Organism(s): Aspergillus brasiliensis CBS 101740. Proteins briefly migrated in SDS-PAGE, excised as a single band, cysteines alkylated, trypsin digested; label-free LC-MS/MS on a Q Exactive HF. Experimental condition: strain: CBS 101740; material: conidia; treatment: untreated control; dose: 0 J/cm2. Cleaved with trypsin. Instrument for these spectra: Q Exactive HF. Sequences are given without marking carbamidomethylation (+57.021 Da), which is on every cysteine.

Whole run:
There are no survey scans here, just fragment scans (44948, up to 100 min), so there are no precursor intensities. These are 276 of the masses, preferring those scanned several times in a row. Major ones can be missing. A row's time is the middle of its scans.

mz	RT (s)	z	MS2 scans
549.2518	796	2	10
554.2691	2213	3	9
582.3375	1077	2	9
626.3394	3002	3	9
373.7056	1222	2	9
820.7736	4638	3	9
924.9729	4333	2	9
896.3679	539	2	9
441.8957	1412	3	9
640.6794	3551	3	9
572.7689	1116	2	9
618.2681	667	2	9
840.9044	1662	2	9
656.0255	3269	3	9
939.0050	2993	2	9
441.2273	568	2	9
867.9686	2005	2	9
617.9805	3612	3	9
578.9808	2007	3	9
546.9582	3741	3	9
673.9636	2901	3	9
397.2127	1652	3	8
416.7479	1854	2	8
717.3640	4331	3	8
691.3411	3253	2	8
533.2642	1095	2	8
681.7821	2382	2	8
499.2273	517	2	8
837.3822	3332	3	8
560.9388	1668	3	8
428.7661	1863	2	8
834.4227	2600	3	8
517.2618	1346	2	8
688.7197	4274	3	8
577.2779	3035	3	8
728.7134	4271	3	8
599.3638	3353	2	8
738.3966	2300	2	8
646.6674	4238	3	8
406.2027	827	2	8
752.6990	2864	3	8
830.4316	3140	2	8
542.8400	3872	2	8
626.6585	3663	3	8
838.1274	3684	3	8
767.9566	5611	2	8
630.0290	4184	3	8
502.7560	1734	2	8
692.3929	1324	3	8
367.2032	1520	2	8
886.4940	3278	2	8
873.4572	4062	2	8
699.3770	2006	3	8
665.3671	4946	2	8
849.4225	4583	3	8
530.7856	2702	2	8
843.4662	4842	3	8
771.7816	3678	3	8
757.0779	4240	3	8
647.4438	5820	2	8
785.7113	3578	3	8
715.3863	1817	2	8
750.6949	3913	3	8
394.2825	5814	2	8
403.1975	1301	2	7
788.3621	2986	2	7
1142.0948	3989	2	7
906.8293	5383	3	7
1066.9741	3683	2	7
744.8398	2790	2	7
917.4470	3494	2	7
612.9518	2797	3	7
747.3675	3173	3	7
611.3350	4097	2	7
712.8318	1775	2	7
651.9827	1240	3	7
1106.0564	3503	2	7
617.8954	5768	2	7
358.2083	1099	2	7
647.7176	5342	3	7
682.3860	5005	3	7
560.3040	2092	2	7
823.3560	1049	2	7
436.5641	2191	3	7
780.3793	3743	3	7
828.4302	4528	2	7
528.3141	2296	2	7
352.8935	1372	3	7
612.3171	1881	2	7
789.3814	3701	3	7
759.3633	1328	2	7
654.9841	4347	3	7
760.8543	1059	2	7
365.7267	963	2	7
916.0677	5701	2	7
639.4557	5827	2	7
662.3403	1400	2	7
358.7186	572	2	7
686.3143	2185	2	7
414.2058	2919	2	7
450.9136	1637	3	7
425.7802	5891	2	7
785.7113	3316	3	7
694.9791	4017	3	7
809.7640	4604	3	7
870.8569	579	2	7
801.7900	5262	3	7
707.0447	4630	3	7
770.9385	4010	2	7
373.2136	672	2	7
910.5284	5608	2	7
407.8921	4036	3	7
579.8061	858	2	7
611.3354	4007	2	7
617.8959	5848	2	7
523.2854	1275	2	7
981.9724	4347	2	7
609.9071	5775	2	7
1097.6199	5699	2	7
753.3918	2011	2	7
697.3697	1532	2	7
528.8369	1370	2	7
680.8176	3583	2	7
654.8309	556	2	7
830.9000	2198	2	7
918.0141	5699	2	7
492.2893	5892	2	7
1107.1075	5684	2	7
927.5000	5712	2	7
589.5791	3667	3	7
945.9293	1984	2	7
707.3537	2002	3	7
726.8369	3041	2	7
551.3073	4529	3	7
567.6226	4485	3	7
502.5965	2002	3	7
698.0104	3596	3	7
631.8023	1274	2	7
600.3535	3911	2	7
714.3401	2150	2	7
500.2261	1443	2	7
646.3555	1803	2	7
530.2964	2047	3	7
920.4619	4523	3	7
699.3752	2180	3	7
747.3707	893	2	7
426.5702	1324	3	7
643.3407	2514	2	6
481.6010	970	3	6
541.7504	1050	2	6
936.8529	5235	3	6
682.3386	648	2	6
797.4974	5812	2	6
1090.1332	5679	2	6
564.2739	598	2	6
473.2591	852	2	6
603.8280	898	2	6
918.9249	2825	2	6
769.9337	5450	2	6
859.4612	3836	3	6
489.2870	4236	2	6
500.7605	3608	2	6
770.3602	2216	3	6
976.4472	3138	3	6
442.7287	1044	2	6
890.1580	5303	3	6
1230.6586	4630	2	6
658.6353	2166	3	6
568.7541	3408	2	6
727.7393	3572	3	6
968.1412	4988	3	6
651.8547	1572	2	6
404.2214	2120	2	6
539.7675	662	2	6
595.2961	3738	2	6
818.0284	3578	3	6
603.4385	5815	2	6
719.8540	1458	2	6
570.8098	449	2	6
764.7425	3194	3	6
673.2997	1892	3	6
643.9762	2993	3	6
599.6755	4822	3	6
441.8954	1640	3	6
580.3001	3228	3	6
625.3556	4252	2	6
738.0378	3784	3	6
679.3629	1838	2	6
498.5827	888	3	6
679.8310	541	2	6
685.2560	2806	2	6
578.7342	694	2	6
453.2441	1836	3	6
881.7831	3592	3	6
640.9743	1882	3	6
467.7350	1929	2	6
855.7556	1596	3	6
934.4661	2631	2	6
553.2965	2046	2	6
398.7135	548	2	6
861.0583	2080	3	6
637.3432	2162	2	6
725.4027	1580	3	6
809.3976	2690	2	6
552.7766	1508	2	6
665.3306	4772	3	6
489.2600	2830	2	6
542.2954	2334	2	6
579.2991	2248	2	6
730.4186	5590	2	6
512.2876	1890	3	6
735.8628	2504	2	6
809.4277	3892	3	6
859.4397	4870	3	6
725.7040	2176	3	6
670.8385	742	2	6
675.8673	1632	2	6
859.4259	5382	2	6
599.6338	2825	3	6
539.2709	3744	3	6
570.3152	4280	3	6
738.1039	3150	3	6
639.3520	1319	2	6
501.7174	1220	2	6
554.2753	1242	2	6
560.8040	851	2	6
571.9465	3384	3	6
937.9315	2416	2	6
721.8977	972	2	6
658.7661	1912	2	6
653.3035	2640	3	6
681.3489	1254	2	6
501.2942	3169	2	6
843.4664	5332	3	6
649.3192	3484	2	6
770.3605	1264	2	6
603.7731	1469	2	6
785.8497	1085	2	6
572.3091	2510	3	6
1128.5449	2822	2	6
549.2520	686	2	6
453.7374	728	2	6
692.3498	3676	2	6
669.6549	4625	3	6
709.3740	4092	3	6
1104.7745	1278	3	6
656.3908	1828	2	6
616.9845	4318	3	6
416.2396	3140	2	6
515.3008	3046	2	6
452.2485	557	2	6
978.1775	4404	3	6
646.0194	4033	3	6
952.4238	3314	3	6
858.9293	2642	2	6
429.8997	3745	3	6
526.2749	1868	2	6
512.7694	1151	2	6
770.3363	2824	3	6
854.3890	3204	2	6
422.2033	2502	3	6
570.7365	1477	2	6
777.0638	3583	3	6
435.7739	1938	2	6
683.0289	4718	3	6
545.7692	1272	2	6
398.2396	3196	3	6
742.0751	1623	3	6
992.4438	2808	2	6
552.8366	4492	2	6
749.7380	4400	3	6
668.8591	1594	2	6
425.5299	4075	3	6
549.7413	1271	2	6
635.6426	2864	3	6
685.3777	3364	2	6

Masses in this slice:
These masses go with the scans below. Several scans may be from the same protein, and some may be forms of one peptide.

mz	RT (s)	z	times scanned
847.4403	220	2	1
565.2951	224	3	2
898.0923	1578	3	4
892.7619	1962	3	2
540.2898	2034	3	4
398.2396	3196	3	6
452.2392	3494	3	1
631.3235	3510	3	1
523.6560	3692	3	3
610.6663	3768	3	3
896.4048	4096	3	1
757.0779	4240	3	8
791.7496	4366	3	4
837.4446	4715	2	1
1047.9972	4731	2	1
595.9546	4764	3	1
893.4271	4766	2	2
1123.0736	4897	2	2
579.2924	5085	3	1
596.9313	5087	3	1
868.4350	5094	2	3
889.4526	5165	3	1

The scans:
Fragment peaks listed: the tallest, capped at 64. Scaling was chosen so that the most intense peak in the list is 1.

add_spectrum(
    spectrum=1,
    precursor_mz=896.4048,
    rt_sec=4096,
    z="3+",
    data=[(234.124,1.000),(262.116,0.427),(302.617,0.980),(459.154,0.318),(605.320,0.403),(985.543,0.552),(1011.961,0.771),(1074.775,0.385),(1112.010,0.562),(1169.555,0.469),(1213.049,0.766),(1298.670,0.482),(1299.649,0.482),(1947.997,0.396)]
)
Ion assignments:
mz,ion
605.320,y(4)
1011.961,y(16)++
1112.010,y(18)++
1213.049,y(20)++
262.116,b(2)
234.124,a(2)
Sequence: NFSDSLSSFHNRCEVVSDLMWR as its M+1 isotope
Probability: 55%
Alternatives: N[+0.9840]FSDSLSSFHNRCEVVSDLMWR 5%; anything else 40%
Either deamidation, or the instrument picked a heavier isotope.

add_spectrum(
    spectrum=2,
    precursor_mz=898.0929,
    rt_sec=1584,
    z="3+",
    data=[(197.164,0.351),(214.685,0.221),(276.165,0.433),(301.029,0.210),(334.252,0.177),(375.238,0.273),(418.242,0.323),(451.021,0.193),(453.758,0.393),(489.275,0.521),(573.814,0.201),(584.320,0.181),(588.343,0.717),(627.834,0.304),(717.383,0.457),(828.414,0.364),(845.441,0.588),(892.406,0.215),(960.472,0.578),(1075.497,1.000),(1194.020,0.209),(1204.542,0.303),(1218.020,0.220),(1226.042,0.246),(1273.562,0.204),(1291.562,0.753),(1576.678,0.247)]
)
Ion assignments:
mz,ion
276.165,y(2)
375.238,y(3)
489.275,y(4)
588.343,y(5)
717.383,y(6)
845.441,y(7)
960.472,y(8)
1075.497,y(9)
1204.542,y(10)
1291.562,y(11)
1226.042,y(21)++
418.242,b(7)++
453.758,b(8)++
584.320,b(10)++
627.834,b(11)++
828.414,y(7)-NH3
1273.562,y(11)-H2O
892.406,prec-NH3+++
Sequence: KILQQSHAFNSM[+15.9949]SEDDQEVNVTR
Probability: 99%

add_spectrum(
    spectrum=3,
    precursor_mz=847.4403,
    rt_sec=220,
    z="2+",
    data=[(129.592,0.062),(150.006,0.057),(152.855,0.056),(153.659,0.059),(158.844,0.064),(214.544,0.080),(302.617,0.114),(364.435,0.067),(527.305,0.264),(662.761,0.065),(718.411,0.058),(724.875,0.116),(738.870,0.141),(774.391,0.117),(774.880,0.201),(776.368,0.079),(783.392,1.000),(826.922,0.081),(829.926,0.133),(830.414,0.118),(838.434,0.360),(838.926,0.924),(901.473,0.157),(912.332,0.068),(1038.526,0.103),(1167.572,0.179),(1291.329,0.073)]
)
Ion assignments:
mz,ion
901.473,y(9)
1038.526,y(10)
1167.572,y(11)
527.305,b(4)
738.870,b(13)++
774.391,b(14)++
776.368,b(6)-NH3
838.434,prec-H2O++
838.926,prec-NH3++
Sequence: RVRDEHPSNANSLAK
Probability: 90%

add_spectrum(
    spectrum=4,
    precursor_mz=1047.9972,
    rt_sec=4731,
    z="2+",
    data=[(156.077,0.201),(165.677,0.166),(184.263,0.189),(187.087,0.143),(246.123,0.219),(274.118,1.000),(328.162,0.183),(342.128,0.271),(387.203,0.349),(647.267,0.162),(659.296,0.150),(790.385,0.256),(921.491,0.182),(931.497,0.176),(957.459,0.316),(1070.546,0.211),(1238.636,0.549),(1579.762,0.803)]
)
Ion assignments:
mz,ion
156.077,y(1)
328.162,y(3)
659.296,y(6)
957.459,y(9)
1070.546,y(10)
1238.636,y(12)
1579.762,y(15)
790.385,y(15)++
274.118,b(2)
387.203,b(3)
246.123,a(2)
342.128,internal-PED
Sequence: SWLEPEDPALANITETTAH
Probability: 99%

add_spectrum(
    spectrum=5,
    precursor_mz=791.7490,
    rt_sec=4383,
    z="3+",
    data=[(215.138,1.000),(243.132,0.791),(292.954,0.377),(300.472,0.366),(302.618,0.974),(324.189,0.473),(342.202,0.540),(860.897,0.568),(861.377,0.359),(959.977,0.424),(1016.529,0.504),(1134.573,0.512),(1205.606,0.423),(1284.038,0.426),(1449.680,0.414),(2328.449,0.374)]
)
Ion assignments:
mz,ion
1134.573,y(10)
1205.606,y(11)
1449.680,y(13)
860.897,y(16)++
959.977,y(18)++
1016.529,y(19)++
243.132,b(2)
342.202,b(3)
324.189,b(3)-H2O
215.138,a(2)
Sequence: ELVLVVDGVDEASCGETALLRK
Probability: 90%

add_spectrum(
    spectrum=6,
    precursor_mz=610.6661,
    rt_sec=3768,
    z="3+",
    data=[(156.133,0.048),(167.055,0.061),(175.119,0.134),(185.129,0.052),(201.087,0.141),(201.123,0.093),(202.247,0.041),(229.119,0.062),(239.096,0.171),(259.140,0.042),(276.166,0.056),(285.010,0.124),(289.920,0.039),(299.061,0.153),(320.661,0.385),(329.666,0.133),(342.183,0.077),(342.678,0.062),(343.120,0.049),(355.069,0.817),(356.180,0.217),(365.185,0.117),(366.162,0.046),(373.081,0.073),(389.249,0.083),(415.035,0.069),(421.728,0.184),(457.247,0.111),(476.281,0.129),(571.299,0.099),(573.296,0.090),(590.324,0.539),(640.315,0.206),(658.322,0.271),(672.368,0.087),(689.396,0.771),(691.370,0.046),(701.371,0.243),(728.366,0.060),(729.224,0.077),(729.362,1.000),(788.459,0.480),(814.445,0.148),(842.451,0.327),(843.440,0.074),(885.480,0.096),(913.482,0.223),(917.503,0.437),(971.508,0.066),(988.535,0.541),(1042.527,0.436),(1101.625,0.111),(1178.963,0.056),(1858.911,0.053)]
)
Ion assignments:
mz,ion
175.119,y(1)
276.166,y(2)
389.249,y(3)
476.281,y(4)
590.324,y(5)
689.396,y(6)
788.459,y(7)
917.503,y(8)
988.535,y(9)
1101.625,y(10)
457.247,b(5)
571.299,b(6)
658.322,b(7)
329.666,b(7)++
729.362,b(8)
365.185,b(8)++
842.451,b(9)
421.728,b(9)++
913.482,b(10)
1042.527,b(11)
259.140,y(2)-NH3
573.296,y(5)-NH3
672.368,y(6)-NH3
971.508,y(9)-NH3
640.315,b(7)-H2O
320.661,b(7)-H2O++
356.180,b(8)-H2O++
701.371,a(8)
185.129,internal-AL
201.087,internal-AE
201.123,internal-SL
229.119,internal-EV
Sequence: RVSGGNSALAEVVNSLTR
Probability: 99%

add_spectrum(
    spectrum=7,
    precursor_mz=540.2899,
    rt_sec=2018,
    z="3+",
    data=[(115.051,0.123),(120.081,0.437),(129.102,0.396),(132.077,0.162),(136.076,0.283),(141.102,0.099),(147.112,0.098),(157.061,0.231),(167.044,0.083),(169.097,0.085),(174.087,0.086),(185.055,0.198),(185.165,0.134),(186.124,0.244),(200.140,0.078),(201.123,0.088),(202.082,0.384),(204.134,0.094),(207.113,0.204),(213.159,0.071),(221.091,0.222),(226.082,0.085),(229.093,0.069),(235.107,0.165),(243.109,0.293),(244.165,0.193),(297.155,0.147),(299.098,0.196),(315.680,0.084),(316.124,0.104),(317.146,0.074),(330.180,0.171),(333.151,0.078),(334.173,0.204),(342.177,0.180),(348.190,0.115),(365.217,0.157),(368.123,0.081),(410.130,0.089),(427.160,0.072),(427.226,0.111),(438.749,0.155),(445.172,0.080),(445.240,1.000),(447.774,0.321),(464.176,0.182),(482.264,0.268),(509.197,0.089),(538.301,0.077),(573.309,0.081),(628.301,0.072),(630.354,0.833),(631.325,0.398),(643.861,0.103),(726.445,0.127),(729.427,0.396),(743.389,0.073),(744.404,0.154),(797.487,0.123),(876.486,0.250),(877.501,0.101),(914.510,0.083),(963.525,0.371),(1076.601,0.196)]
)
Ion assignments:
mz,ion
147.112,y(1)
204.134,y(2)
348.190,y(4)
445.240,y(5)
630.354,y(7)
315.680,y(7)++
729.427,y(8)
365.217,y(8)++
876.486,y(9)
438.749,y(9)++
963.525,y(10)
482.264,y(10)++
1076.601,y(11)
202.082,b(2)
316.124,b(3)
129.102,y(1)-H2O
186.124,y(2)-H2O
330.180,y(4)-H2O
427.226,y(5)-H2O
643.861,y(13)-NH3++
185.055,b(2)-NH3
299.098,b(3)-NH3
427.160,b(4)-NH3
174.087,a(2)
185.165,internal-VL-CO
201.123,internal-LS
207.113,internal-SF-CO
213.159,internal-VL
229.093,internal-NN
235.107,internal-SF
243.109,internal-NQ
334.173,internal-SFV
342.177,internal-NQV
120.081,immonium F
Sequence: SNNQVLSFVGKPGSGK
Probability: 99%

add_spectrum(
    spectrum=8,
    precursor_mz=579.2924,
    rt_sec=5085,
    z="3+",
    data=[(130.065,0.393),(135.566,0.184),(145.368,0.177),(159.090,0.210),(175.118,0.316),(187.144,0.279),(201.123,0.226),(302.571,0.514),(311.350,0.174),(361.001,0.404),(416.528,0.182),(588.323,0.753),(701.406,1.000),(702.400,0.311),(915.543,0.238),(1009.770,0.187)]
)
Ion assignments:
mz,ion
175.118,y(1)
588.323,y(4)
701.406,y(5)
915.543,y(7)
159.090,immonium W
Sequence: INDADYETLLNWIR
Probability: 90%

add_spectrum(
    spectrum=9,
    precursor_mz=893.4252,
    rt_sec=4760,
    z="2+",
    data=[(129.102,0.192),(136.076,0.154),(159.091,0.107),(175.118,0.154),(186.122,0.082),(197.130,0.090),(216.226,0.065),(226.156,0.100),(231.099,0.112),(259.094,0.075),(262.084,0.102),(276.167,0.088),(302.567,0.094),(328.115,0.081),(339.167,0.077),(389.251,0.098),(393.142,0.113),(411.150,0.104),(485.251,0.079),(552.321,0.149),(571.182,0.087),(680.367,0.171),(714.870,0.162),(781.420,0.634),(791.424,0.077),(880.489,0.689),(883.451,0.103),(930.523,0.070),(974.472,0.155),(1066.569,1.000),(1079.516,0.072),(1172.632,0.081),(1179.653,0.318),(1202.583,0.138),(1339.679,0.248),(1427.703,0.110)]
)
Ion assignments:
mz,ion
175.118,y(1)
276.167,y(2)
389.251,y(3)
552.321,y(4)
680.367,y(5)
781.420,y(6)
880.489,y(7)
1066.569,y(8)
1179.653,y(9)
1339.679,y(10)
259.094,b(2)
328.115,b(3)-H2O
231.099,a(2)
262.084,internal-TC
136.076,immonium Y
159.091,immonium W
Sequence: EESTCLWVTQYLTR
Probability: 99%

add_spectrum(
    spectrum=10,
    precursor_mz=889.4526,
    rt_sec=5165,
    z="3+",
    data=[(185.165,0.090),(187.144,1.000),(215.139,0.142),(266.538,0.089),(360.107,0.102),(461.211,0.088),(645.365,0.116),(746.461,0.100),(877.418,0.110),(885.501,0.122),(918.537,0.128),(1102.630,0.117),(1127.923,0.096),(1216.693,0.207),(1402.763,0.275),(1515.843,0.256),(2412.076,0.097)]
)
Ion assignments:
mz,ion
918.537,y(9)
1102.630,y(11)
1216.693,y(12)
1402.763,y(13)
1515.843,y(14)
215.139,b(2)
187.144,a(2)
Sequence: TIDEDAYDNILWNALGDSLKASLK as its M+1 isotope
Probability: 90%

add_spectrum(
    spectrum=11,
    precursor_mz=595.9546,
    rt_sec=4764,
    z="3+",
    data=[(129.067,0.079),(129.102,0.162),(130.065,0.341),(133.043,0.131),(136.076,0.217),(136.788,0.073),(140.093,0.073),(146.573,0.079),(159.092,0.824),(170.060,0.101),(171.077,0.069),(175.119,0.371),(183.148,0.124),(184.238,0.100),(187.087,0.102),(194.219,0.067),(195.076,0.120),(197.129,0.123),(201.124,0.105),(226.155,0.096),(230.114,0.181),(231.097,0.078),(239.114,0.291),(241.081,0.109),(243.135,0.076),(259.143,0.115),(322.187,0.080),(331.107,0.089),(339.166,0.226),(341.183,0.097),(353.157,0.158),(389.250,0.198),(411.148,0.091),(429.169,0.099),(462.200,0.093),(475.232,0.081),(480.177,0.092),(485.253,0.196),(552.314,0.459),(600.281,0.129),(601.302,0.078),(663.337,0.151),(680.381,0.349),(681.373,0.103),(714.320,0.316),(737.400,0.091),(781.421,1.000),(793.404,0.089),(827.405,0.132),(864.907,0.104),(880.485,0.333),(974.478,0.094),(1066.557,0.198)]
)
Same neutral mass as scan 9, in a different charge state and at about the same time. The peaks in common include that scan's y(1), y(3), y(4), y(5), y(6), y(7) and y(8).
Ion assignments:
mz,ion
175.119,y(1)
389.250,y(3)
552.314,y(4)
680.381,y(5)
781.421,y(6)
880.485,y(7)
1066.557,y(8)
259.143,y(2)-NH3
663.337,y(5)-NH3
241.081,b(2)-H2O
231.097,a(2)
201.124,internal-VT
230.114,internal-TQ
462.200,internal-STCL
133.043,immonium C(cam)
136.076,immonium Y
159.092,immonium W
Sequence: EESTCLWVTQYLTR
Probability: 99%

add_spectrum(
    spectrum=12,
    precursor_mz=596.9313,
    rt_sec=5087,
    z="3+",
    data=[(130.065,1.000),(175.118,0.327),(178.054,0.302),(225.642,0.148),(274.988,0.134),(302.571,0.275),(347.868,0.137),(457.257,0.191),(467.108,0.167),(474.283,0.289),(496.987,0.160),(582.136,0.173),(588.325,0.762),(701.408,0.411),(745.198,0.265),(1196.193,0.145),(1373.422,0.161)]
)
Against scan 8, this peptide measures about 52.92 Da heavier. Shared peaks include that scan's y(1), y(4) and y(5).
Ion assignments:
mz,ion
175.118,y(1)
474.283,y(3)
588.325,y(4)
701.408,y(5)
467.108,b(4)
582.136,b(5)
745.198,b(6)
457.257,y(3)-NH3
Sequence: INDADYETLLNWIR, carrying an iron(III) ion in place of three protons (+52.911 Da) at an undetermined site
Probability: 90%

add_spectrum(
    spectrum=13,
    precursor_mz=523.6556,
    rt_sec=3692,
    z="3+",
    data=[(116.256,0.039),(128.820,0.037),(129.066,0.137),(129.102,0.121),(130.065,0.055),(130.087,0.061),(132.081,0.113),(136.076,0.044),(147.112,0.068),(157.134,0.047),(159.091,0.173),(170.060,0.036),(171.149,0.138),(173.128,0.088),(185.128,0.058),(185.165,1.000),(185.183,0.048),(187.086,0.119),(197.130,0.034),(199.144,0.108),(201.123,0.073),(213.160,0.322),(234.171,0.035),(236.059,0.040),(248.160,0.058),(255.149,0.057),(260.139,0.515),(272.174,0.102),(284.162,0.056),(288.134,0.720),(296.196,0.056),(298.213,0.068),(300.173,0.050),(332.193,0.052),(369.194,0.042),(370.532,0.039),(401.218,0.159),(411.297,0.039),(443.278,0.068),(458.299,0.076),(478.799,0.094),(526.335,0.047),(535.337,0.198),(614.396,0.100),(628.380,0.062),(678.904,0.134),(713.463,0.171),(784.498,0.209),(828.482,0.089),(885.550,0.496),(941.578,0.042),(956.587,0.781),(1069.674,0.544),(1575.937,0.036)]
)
Ion assignments:
mz,ion
147.112,y(1)
248.160,y(2)
458.299,y(4)
614.396,y(5)
713.463,y(6)
784.498,y(7)
885.550,y(8)
443.278,y(8)++
956.587,y(9)
478.799,y(9)++
1069.674,y(10)
535.337,y(10)++
628.380,y(11)++
678.904,y(12)++
213.160,b(2)
129.102,y(1)-H2O
130.087,y(1)-NH3
526.335,y(10)-H2O++
296.196,b(3)-H2O
185.165,a(2)
157.134,internal-LA-CO
173.128,internal-VT-CO
185.128,internal-LA
201.123,internal-VT
260.139,internal-TW-CO
272.174,internal-WL-CO
288.134,internal-TW
300.173,internal-WL
401.218,internal-TWL
159.091,immonium W
Sequence: IVTWLATAVRPLTK
Probability: 99%

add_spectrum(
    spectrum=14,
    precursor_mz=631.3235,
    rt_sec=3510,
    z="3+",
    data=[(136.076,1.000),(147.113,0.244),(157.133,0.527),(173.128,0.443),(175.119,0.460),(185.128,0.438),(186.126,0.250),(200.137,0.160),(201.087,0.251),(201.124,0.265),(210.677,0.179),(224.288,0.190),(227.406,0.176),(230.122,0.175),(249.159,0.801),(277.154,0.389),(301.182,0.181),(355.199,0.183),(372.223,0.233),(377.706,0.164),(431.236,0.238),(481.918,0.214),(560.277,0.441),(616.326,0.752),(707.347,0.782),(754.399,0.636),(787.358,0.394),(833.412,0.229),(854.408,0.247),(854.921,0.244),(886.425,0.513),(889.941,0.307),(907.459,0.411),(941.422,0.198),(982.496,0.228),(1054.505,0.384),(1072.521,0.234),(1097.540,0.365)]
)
Ion assignments:
mz,ion
175.119,y(1)
431.236,y(4)
560.277,y(5)
707.347,y(6)
907.459,y(8)
854.408,y(15)++
889.941,y(16)++
185.128,b(2)
787.358,b(7)
886.425,b(8)
1072.521,b(10)
1054.505,b(10)-H2O
157.133,a(2)
Sequence: IASDRDEVVSLFEQGAR
Probability: 99%

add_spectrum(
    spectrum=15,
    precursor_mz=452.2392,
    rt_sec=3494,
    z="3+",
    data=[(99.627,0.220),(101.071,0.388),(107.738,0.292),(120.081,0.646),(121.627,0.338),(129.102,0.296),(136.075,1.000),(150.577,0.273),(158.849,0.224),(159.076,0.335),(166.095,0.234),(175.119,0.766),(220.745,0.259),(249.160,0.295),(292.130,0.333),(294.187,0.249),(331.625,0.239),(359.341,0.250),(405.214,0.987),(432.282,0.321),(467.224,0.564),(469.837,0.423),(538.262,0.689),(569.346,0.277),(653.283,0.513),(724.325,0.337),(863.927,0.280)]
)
Ion assignments:
mz,ion
175.119,y(1)
467.224,y(3)
538.262,y(4)
653.283,y(5)
724.325,y(6)
405.214,b(3)
249.160,a(2)
292.130,internal-YQ
101.071,immonium Q
136.075,immonium Y
Sequence: LYQILADAYER
Probability: 99%

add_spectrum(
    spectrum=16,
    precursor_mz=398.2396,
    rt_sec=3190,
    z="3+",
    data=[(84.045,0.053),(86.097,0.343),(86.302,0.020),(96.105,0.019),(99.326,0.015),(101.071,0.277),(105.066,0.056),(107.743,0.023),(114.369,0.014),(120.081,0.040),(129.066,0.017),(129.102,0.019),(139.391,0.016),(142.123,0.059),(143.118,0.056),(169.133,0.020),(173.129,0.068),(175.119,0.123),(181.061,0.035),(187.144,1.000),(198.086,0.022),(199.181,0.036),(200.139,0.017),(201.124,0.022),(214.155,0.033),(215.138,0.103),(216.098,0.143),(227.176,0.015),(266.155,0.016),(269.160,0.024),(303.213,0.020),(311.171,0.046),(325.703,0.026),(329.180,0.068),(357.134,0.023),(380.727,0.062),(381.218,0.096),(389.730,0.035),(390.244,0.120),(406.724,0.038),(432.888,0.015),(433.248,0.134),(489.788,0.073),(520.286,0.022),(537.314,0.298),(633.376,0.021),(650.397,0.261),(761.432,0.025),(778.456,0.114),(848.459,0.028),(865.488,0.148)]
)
Ion assignments:
mz,ion
175.119,y(1)
303.213,y(2)
390.244,y(3)
537.314,y(4)
269.160,y(4)++
650.397,y(5)
325.703,y(5)++
778.456,y(6)
389.730,y(6)++
865.488,y(7)
433.248,y(7)++
489.788,y(8)++
215.138,b(2)
520.286,y(4)-NH3
633.376,y(5)-NH3
761.432,y(6)-NH3
380.727,y(6)-H2O++
381.218,y(6)-NH3++
848.459,y(7)-NH3
187.144,a(2)
173.129,internal-LS-CO
198.086,internal-SQ-H2O
199.181,internal-IL-CO
201.124,internal-LS
216.098,internal-SQ
227.176,internal-IL
311.171,internal-LSQ-H2O
329.180,internal-LSQ
84.045,immonium Q-NH3
86.097,immonium L/I
101.071,immonium Q
120.081,immonium F
Sequence: TILSQIFSKR
Probability: 99%

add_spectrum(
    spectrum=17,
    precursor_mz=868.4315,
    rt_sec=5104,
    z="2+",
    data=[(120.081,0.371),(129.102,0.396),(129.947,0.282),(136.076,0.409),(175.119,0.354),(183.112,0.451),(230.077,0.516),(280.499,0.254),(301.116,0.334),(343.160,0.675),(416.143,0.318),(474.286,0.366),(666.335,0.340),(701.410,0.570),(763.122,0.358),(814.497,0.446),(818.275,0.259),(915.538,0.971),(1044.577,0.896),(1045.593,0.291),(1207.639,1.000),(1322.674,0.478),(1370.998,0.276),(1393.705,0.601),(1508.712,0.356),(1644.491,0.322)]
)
Same neutral mass as scan 8, at another charge and at about the same time. The peaks in common include that scan's y(1), y(5) and y(7).
Ion assignments:
mz,ion
175.119,y(1)
474.286,y(3)
701.410,y(5)
814.497,y(6)
915.538,y(7)
1044.577,y(8)
1207.639,y(9)
1322.674,y(10)
1393.705,y(11)
1508.712,y(12)
343.160,b(3)
230.077,internal-ND
301.116,internal-NDA
416.143,internal-NDAD
136.076,immonium Y
Sequence: INDADYETLLNWIR
Probability: 90%

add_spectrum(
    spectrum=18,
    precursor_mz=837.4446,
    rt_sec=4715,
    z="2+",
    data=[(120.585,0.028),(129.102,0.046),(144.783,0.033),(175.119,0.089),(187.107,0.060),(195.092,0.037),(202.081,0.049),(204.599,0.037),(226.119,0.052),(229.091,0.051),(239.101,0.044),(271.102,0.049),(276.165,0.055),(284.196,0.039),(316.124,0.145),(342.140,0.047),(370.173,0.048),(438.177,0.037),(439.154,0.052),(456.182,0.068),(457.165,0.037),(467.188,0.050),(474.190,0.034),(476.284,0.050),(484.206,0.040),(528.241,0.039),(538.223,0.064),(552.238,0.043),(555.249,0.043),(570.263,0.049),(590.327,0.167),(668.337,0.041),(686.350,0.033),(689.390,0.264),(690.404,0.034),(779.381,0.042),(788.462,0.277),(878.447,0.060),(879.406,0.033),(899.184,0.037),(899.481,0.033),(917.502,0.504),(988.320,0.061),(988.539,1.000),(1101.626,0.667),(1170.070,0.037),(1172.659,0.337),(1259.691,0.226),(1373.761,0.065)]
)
Relative to scan 6, the neutral mass is about 156.10 Da lighter. Recurring here: that scan's y(2), y(4), y(5), y(6), y(7), y(8), y(9) and y(10). Shifted by that mass: that scan's b(9) to 686.350 (b(8) here).
Ion assignments:
mz,ion
175.119,y(1)
276.165,y(2)
476.284,y(4)
590.327,y(5)
689.390,y(6)
788.462,y(7)
917.502,y(8)
988.539,y(9)
1101.626,y(10)
1172.659,y(11)
1259.691,y(12)
187.107,b(2)
686.350,b(8)
226.119,b(3)-H2O
555.249,b(7)-H2O
668.337,b(8)-H2O
202.081,internal-NS
229.091,internal-GGN
316.124,internal-SGGN
Sequence: VSGGNSALAEVVNSLTR
Probability: 99%

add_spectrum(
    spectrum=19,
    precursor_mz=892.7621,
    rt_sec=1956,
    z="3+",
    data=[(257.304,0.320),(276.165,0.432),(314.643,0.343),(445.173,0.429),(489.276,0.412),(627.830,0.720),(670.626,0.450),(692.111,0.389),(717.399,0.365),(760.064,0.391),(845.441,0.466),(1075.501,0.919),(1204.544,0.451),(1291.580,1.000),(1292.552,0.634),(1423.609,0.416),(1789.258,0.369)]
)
Compared with scan 2, the neutral mass is about 15.99 Da lighter. The peaks in common include that scan's b(11)++, y(2), y(4), y(6), y(7), y(9), y(10) and y(11).
Ion assignments:
mz,ion
276.165,y(2)
489.276,y(4)
717.399,y(6)
845.441,y(7)
1075.501,y(9)
1204.544,y(10)
1291.580,y(11)
627.830,b(11)++
Sequence: KILQQSHAFNSMSEDDQEVNVTR
Probability: 90%

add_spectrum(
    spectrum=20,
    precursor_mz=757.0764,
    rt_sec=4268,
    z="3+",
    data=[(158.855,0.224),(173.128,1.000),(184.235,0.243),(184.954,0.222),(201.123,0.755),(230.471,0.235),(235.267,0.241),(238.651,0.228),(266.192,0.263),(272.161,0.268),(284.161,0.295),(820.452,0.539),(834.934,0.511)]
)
Ion assignments:
mz,ion
284.161,y(5)++
820.452,y(8)
834.934,y(15)++
201.123,b(2)
173.128,a(2)
Sequence: SILSTVINDQLQHPVGGVTYK
Probability: 60%
Alternatives: anything else 40%

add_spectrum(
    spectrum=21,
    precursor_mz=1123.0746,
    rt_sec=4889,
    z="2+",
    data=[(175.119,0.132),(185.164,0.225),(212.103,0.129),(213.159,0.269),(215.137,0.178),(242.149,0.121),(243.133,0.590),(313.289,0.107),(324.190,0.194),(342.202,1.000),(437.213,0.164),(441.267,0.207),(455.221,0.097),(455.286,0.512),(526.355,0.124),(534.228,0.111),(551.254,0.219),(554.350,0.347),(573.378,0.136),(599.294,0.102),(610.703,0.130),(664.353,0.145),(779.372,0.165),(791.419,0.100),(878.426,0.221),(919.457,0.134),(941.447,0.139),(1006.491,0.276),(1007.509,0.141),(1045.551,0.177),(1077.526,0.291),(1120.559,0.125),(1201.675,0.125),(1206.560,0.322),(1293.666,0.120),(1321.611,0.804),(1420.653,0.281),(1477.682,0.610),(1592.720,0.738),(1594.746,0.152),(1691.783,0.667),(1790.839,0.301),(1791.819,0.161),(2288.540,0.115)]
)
Relative to scan 5, this peptide measures about 128.09 Da lighter. The peaks in common include scan 5's b(2) and b(3). Moved by the same mass: that scan's y(10) to 1006.491 (y(9) here), y(11) to 1077.526 (y(10) here), y(13) to 1321.611 (y(12) here).
Ion assignments:
mz,ion
175.119,y(1)
573.378,y(5)
919.457,y(8)
1006.491,y(9)
1077.526,y(10)
1206.560,y(11)
1321.611,y(12)
1420.653,y(13)
1477.682,y(14)
1592.720,y(15)
1691.783,y(16)
1790.839,y(17)
243.133,b(2)
342.202,b(3)
455.286,b(4)
554.350,b(5)
324.190,b(3)-H2O
215.137,a(2)
526.355,a(5)
185.164,internal-LV-CO
213.159,internal-LV
Sequence: ELVLVVDGVDEASCGETALLR
Probability: 99%

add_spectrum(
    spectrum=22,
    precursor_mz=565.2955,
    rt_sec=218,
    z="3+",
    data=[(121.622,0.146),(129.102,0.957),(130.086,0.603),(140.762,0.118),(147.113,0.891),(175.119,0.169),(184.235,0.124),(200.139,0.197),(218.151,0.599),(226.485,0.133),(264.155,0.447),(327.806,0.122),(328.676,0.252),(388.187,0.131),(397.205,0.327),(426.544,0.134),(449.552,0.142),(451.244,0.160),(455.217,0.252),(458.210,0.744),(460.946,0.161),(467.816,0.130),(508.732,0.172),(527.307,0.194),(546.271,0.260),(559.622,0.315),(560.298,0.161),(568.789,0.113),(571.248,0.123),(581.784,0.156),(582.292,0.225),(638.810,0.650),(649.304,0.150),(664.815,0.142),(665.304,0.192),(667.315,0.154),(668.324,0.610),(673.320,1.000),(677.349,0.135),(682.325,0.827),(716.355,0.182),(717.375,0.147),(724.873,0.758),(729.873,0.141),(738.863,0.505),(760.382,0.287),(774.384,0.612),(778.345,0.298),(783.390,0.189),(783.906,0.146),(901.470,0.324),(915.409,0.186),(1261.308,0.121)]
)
Same neutral mass as scan 3, in a different charge state and at about the same time. Shared peaks include that scan's b(4), b(13)++, b(14)++ and y(9).
Ion assignments:
mz,ion
147.113,y(1)
218.151,y(2)
717.375,y(7)
901.470,y(9)
451.244,y(9)++
527.307,b(4)
264.155,b(4)++
328.676,b(5)++
397.205,b(6)++
546.271,b(9)++
581.784,b(10)++
638.810,b(11)++
682.325,b(12)++
738.863,b(13)++
774.384,b(14)++
129.102,y(1)-H2O
130.086,y(1)-NH3
200.139,y(2)-H2O
760.382,y(14)-H2O++
673.320,b(12)-H2O++
729.873,b(13)-H2O++
559.622,prec-NH3+++
571.248,internal-PSNANS
Sequence: RVRDEHPSNANSLAK
Probability: 99%

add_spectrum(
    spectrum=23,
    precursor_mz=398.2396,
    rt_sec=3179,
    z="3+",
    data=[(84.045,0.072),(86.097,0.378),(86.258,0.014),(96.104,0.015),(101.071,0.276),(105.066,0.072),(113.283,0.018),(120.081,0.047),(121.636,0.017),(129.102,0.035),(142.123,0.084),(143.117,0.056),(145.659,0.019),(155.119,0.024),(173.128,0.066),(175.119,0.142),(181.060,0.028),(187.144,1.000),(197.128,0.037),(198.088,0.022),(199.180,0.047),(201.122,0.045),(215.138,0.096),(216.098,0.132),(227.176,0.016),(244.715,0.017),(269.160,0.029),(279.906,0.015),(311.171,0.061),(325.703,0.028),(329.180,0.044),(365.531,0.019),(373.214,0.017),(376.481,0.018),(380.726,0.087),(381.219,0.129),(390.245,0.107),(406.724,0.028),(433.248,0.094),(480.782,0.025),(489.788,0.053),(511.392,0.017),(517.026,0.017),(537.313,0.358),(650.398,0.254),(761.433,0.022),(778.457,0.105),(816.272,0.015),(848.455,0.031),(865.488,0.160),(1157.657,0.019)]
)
The same precursor as scan 16 and at about the same time. The peaks in common include that scan's y(4), y(4)++, y(5), y(5)++, y(6), y(7), y(7)++ and y(8)++.
Ion assignments:
mz,ion
175.119,y(1)
390.245,y(3)
537.313,y(4)
269.160,y(4)++
650.398,y(5)
325.703,y(5)++
778.457,y(6)
865.488,y(7)
433.248,y(7)++
489.788,y(8)++
215.138,b(2)
373.214,y(3)-NH3
761.433,y(6)-NH3
380.726,y(6)-H2O++
381.219,y(6)-NH3++
848.455,y(7)-NH3
480.782,y(8)-H2O++
197.128,b(2)-H2O
187.144,a(2)
173.128,internal-LS-CO
198.088,internal-SQ-H2O
199.180,internal-IL-CO
201.122,internal-LS
216.098,internal-SQ
227.176,internal-IL
311.171,internal-LSQ-H2O
329.180,internal-LSQ
84.045,immonium Q-NH3
86.097,immonium L/I
101.071,immonium Q
120.081,immonium F
Sequence: TILSQIFSKR
Probability: 99%

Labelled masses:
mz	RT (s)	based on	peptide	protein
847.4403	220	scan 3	RVRDEHPSNANSLAK	Nephrocystin 3-like N-terminal domain-containing protein (A0A1L9U3L0)
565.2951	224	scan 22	RVRDEHPSNANSLAK	Nephrocystin 3-like N-terminal domain-containing protein (A0A1L9U3L0)
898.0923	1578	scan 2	KILQQSHAFNSM[+15.9949]SEDDQEVNVTR	Nephrocystin 3-like N-terminal domain-containing protein (A0A1L9U3L0)
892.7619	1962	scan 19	KILQQSHAFNSMSEDDQEVNVTR	Nephrocystin 3-like N-terminal domain-containing protein (A0A1L9U3L0)
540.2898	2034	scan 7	SNNQVLSFVGKPGSGK	Nephrocystin 3-like N-terminal domain-containing protein (A0A1L9U3L0)
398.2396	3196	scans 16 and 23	TILSQIFSKR	Nephrocystin 3-like N-terminal domain-containing protein (A0A1L9U3L0)
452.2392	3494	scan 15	LYQILADAYER	Nephrocystin 3-like N-terminal domain-containing protein (A0A1L9U3L0)
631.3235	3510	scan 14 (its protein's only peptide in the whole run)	IASDRDEVVSLFEQGAR	Bifunctional cytochrome P450/NADPH--P450 reductase (A0A1L9UK10) (rests on one peptide)
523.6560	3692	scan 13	IVTWLATAVRPLTK	Nephrocystin 3-like N-terminal domain-containing protein (A0A1L9U3L0)
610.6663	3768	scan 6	RVSGGNSALAEVVNSLTR	Nephrocystin 3-like N-terminal domain-containing protein (A0A1L9U3L0)
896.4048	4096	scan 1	NFSDSLSSFHNRCEVVSDLMWR as its M+1 isotope (uncertain)	Nephrocystin 3-like N-terminal domain-containing protein (A0A1L9U3L0), if the peptide is right
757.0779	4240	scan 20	SILSTVINDQLQHPVGGVTYK (uncertain)	Nephrocystin 3-like N-terminal domain-containing protein (A0A1L9U3L0), if the peptide is right
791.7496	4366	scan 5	ELVLVVDGVDEASCGETALLRK	Nephrocystin 3-like N-terminal domain-containing protein (A0A1L9U3L0)
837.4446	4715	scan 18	VSGGNSALAEVVNSLTR	Nephrocystin 3-like N-terminal domain-containing protein (A0A1L9U3L0)
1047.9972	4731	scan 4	SWLEPEDPALANITETTAH	Nephrocystin 3-like N-terminal domain-containing protein (A0A1L9U3L0)
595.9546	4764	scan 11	EESTCLWVTQYLTR	Nephrocystin 3-like N-terminal domain-containing protein (A0A1L9U3L0)
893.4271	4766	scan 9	EESTCLWVTQYLTR	Nephrocystin 3-like N-terminal domain-containing protein (A0A1L9U3L0)
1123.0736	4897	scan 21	ELVLVVDGVDEASCGETALLR	Nephrocystin 3-like N-terminal domain-containing protein (A0A1L9U3L0)
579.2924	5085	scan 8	INDADYETLLNWIR	Nephrocystin 3-like N-terminal domain-containing protein (A0A1L9U3L0)
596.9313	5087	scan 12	INDADYETLLNWIR + an iron(III) ion in place of three protons (+52.911 Da) (site open)	Nephrocystin 3-like N-terminal domain-containing protein (A0A1L9U3L0)
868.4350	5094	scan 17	INDADYETLLNWIR	Nephrocystin 3-like N-terminal domain-containing protein (A0A1L9U3L0)
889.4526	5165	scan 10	TIDEDAYDNILWNALGDSLKASLK as its M+1 isotope	Nephrocystin 3-like N-terminal domain-containing protein (A0A1L9U3L0)

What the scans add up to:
- Scans 2, 3, 4, 5, 6, 7, 8, 9, 10, 11, 12, 13, 15, 16, 17, 18, 19, 21, 22 and 23: 14 peptides of Nephrocystin 3-like N-terminal domain-containing protein (ASPBRDRAFT_211648, A0A1L9U3L0). These scans cover residues 53-70, 81-94, 272-290, 296-309, 313-328, 371-380, 386-396, 400-423, 427-448, 495-517, 535-549 and 580-593 of its 2059 residues. Scans 1 and 20 may belong here too.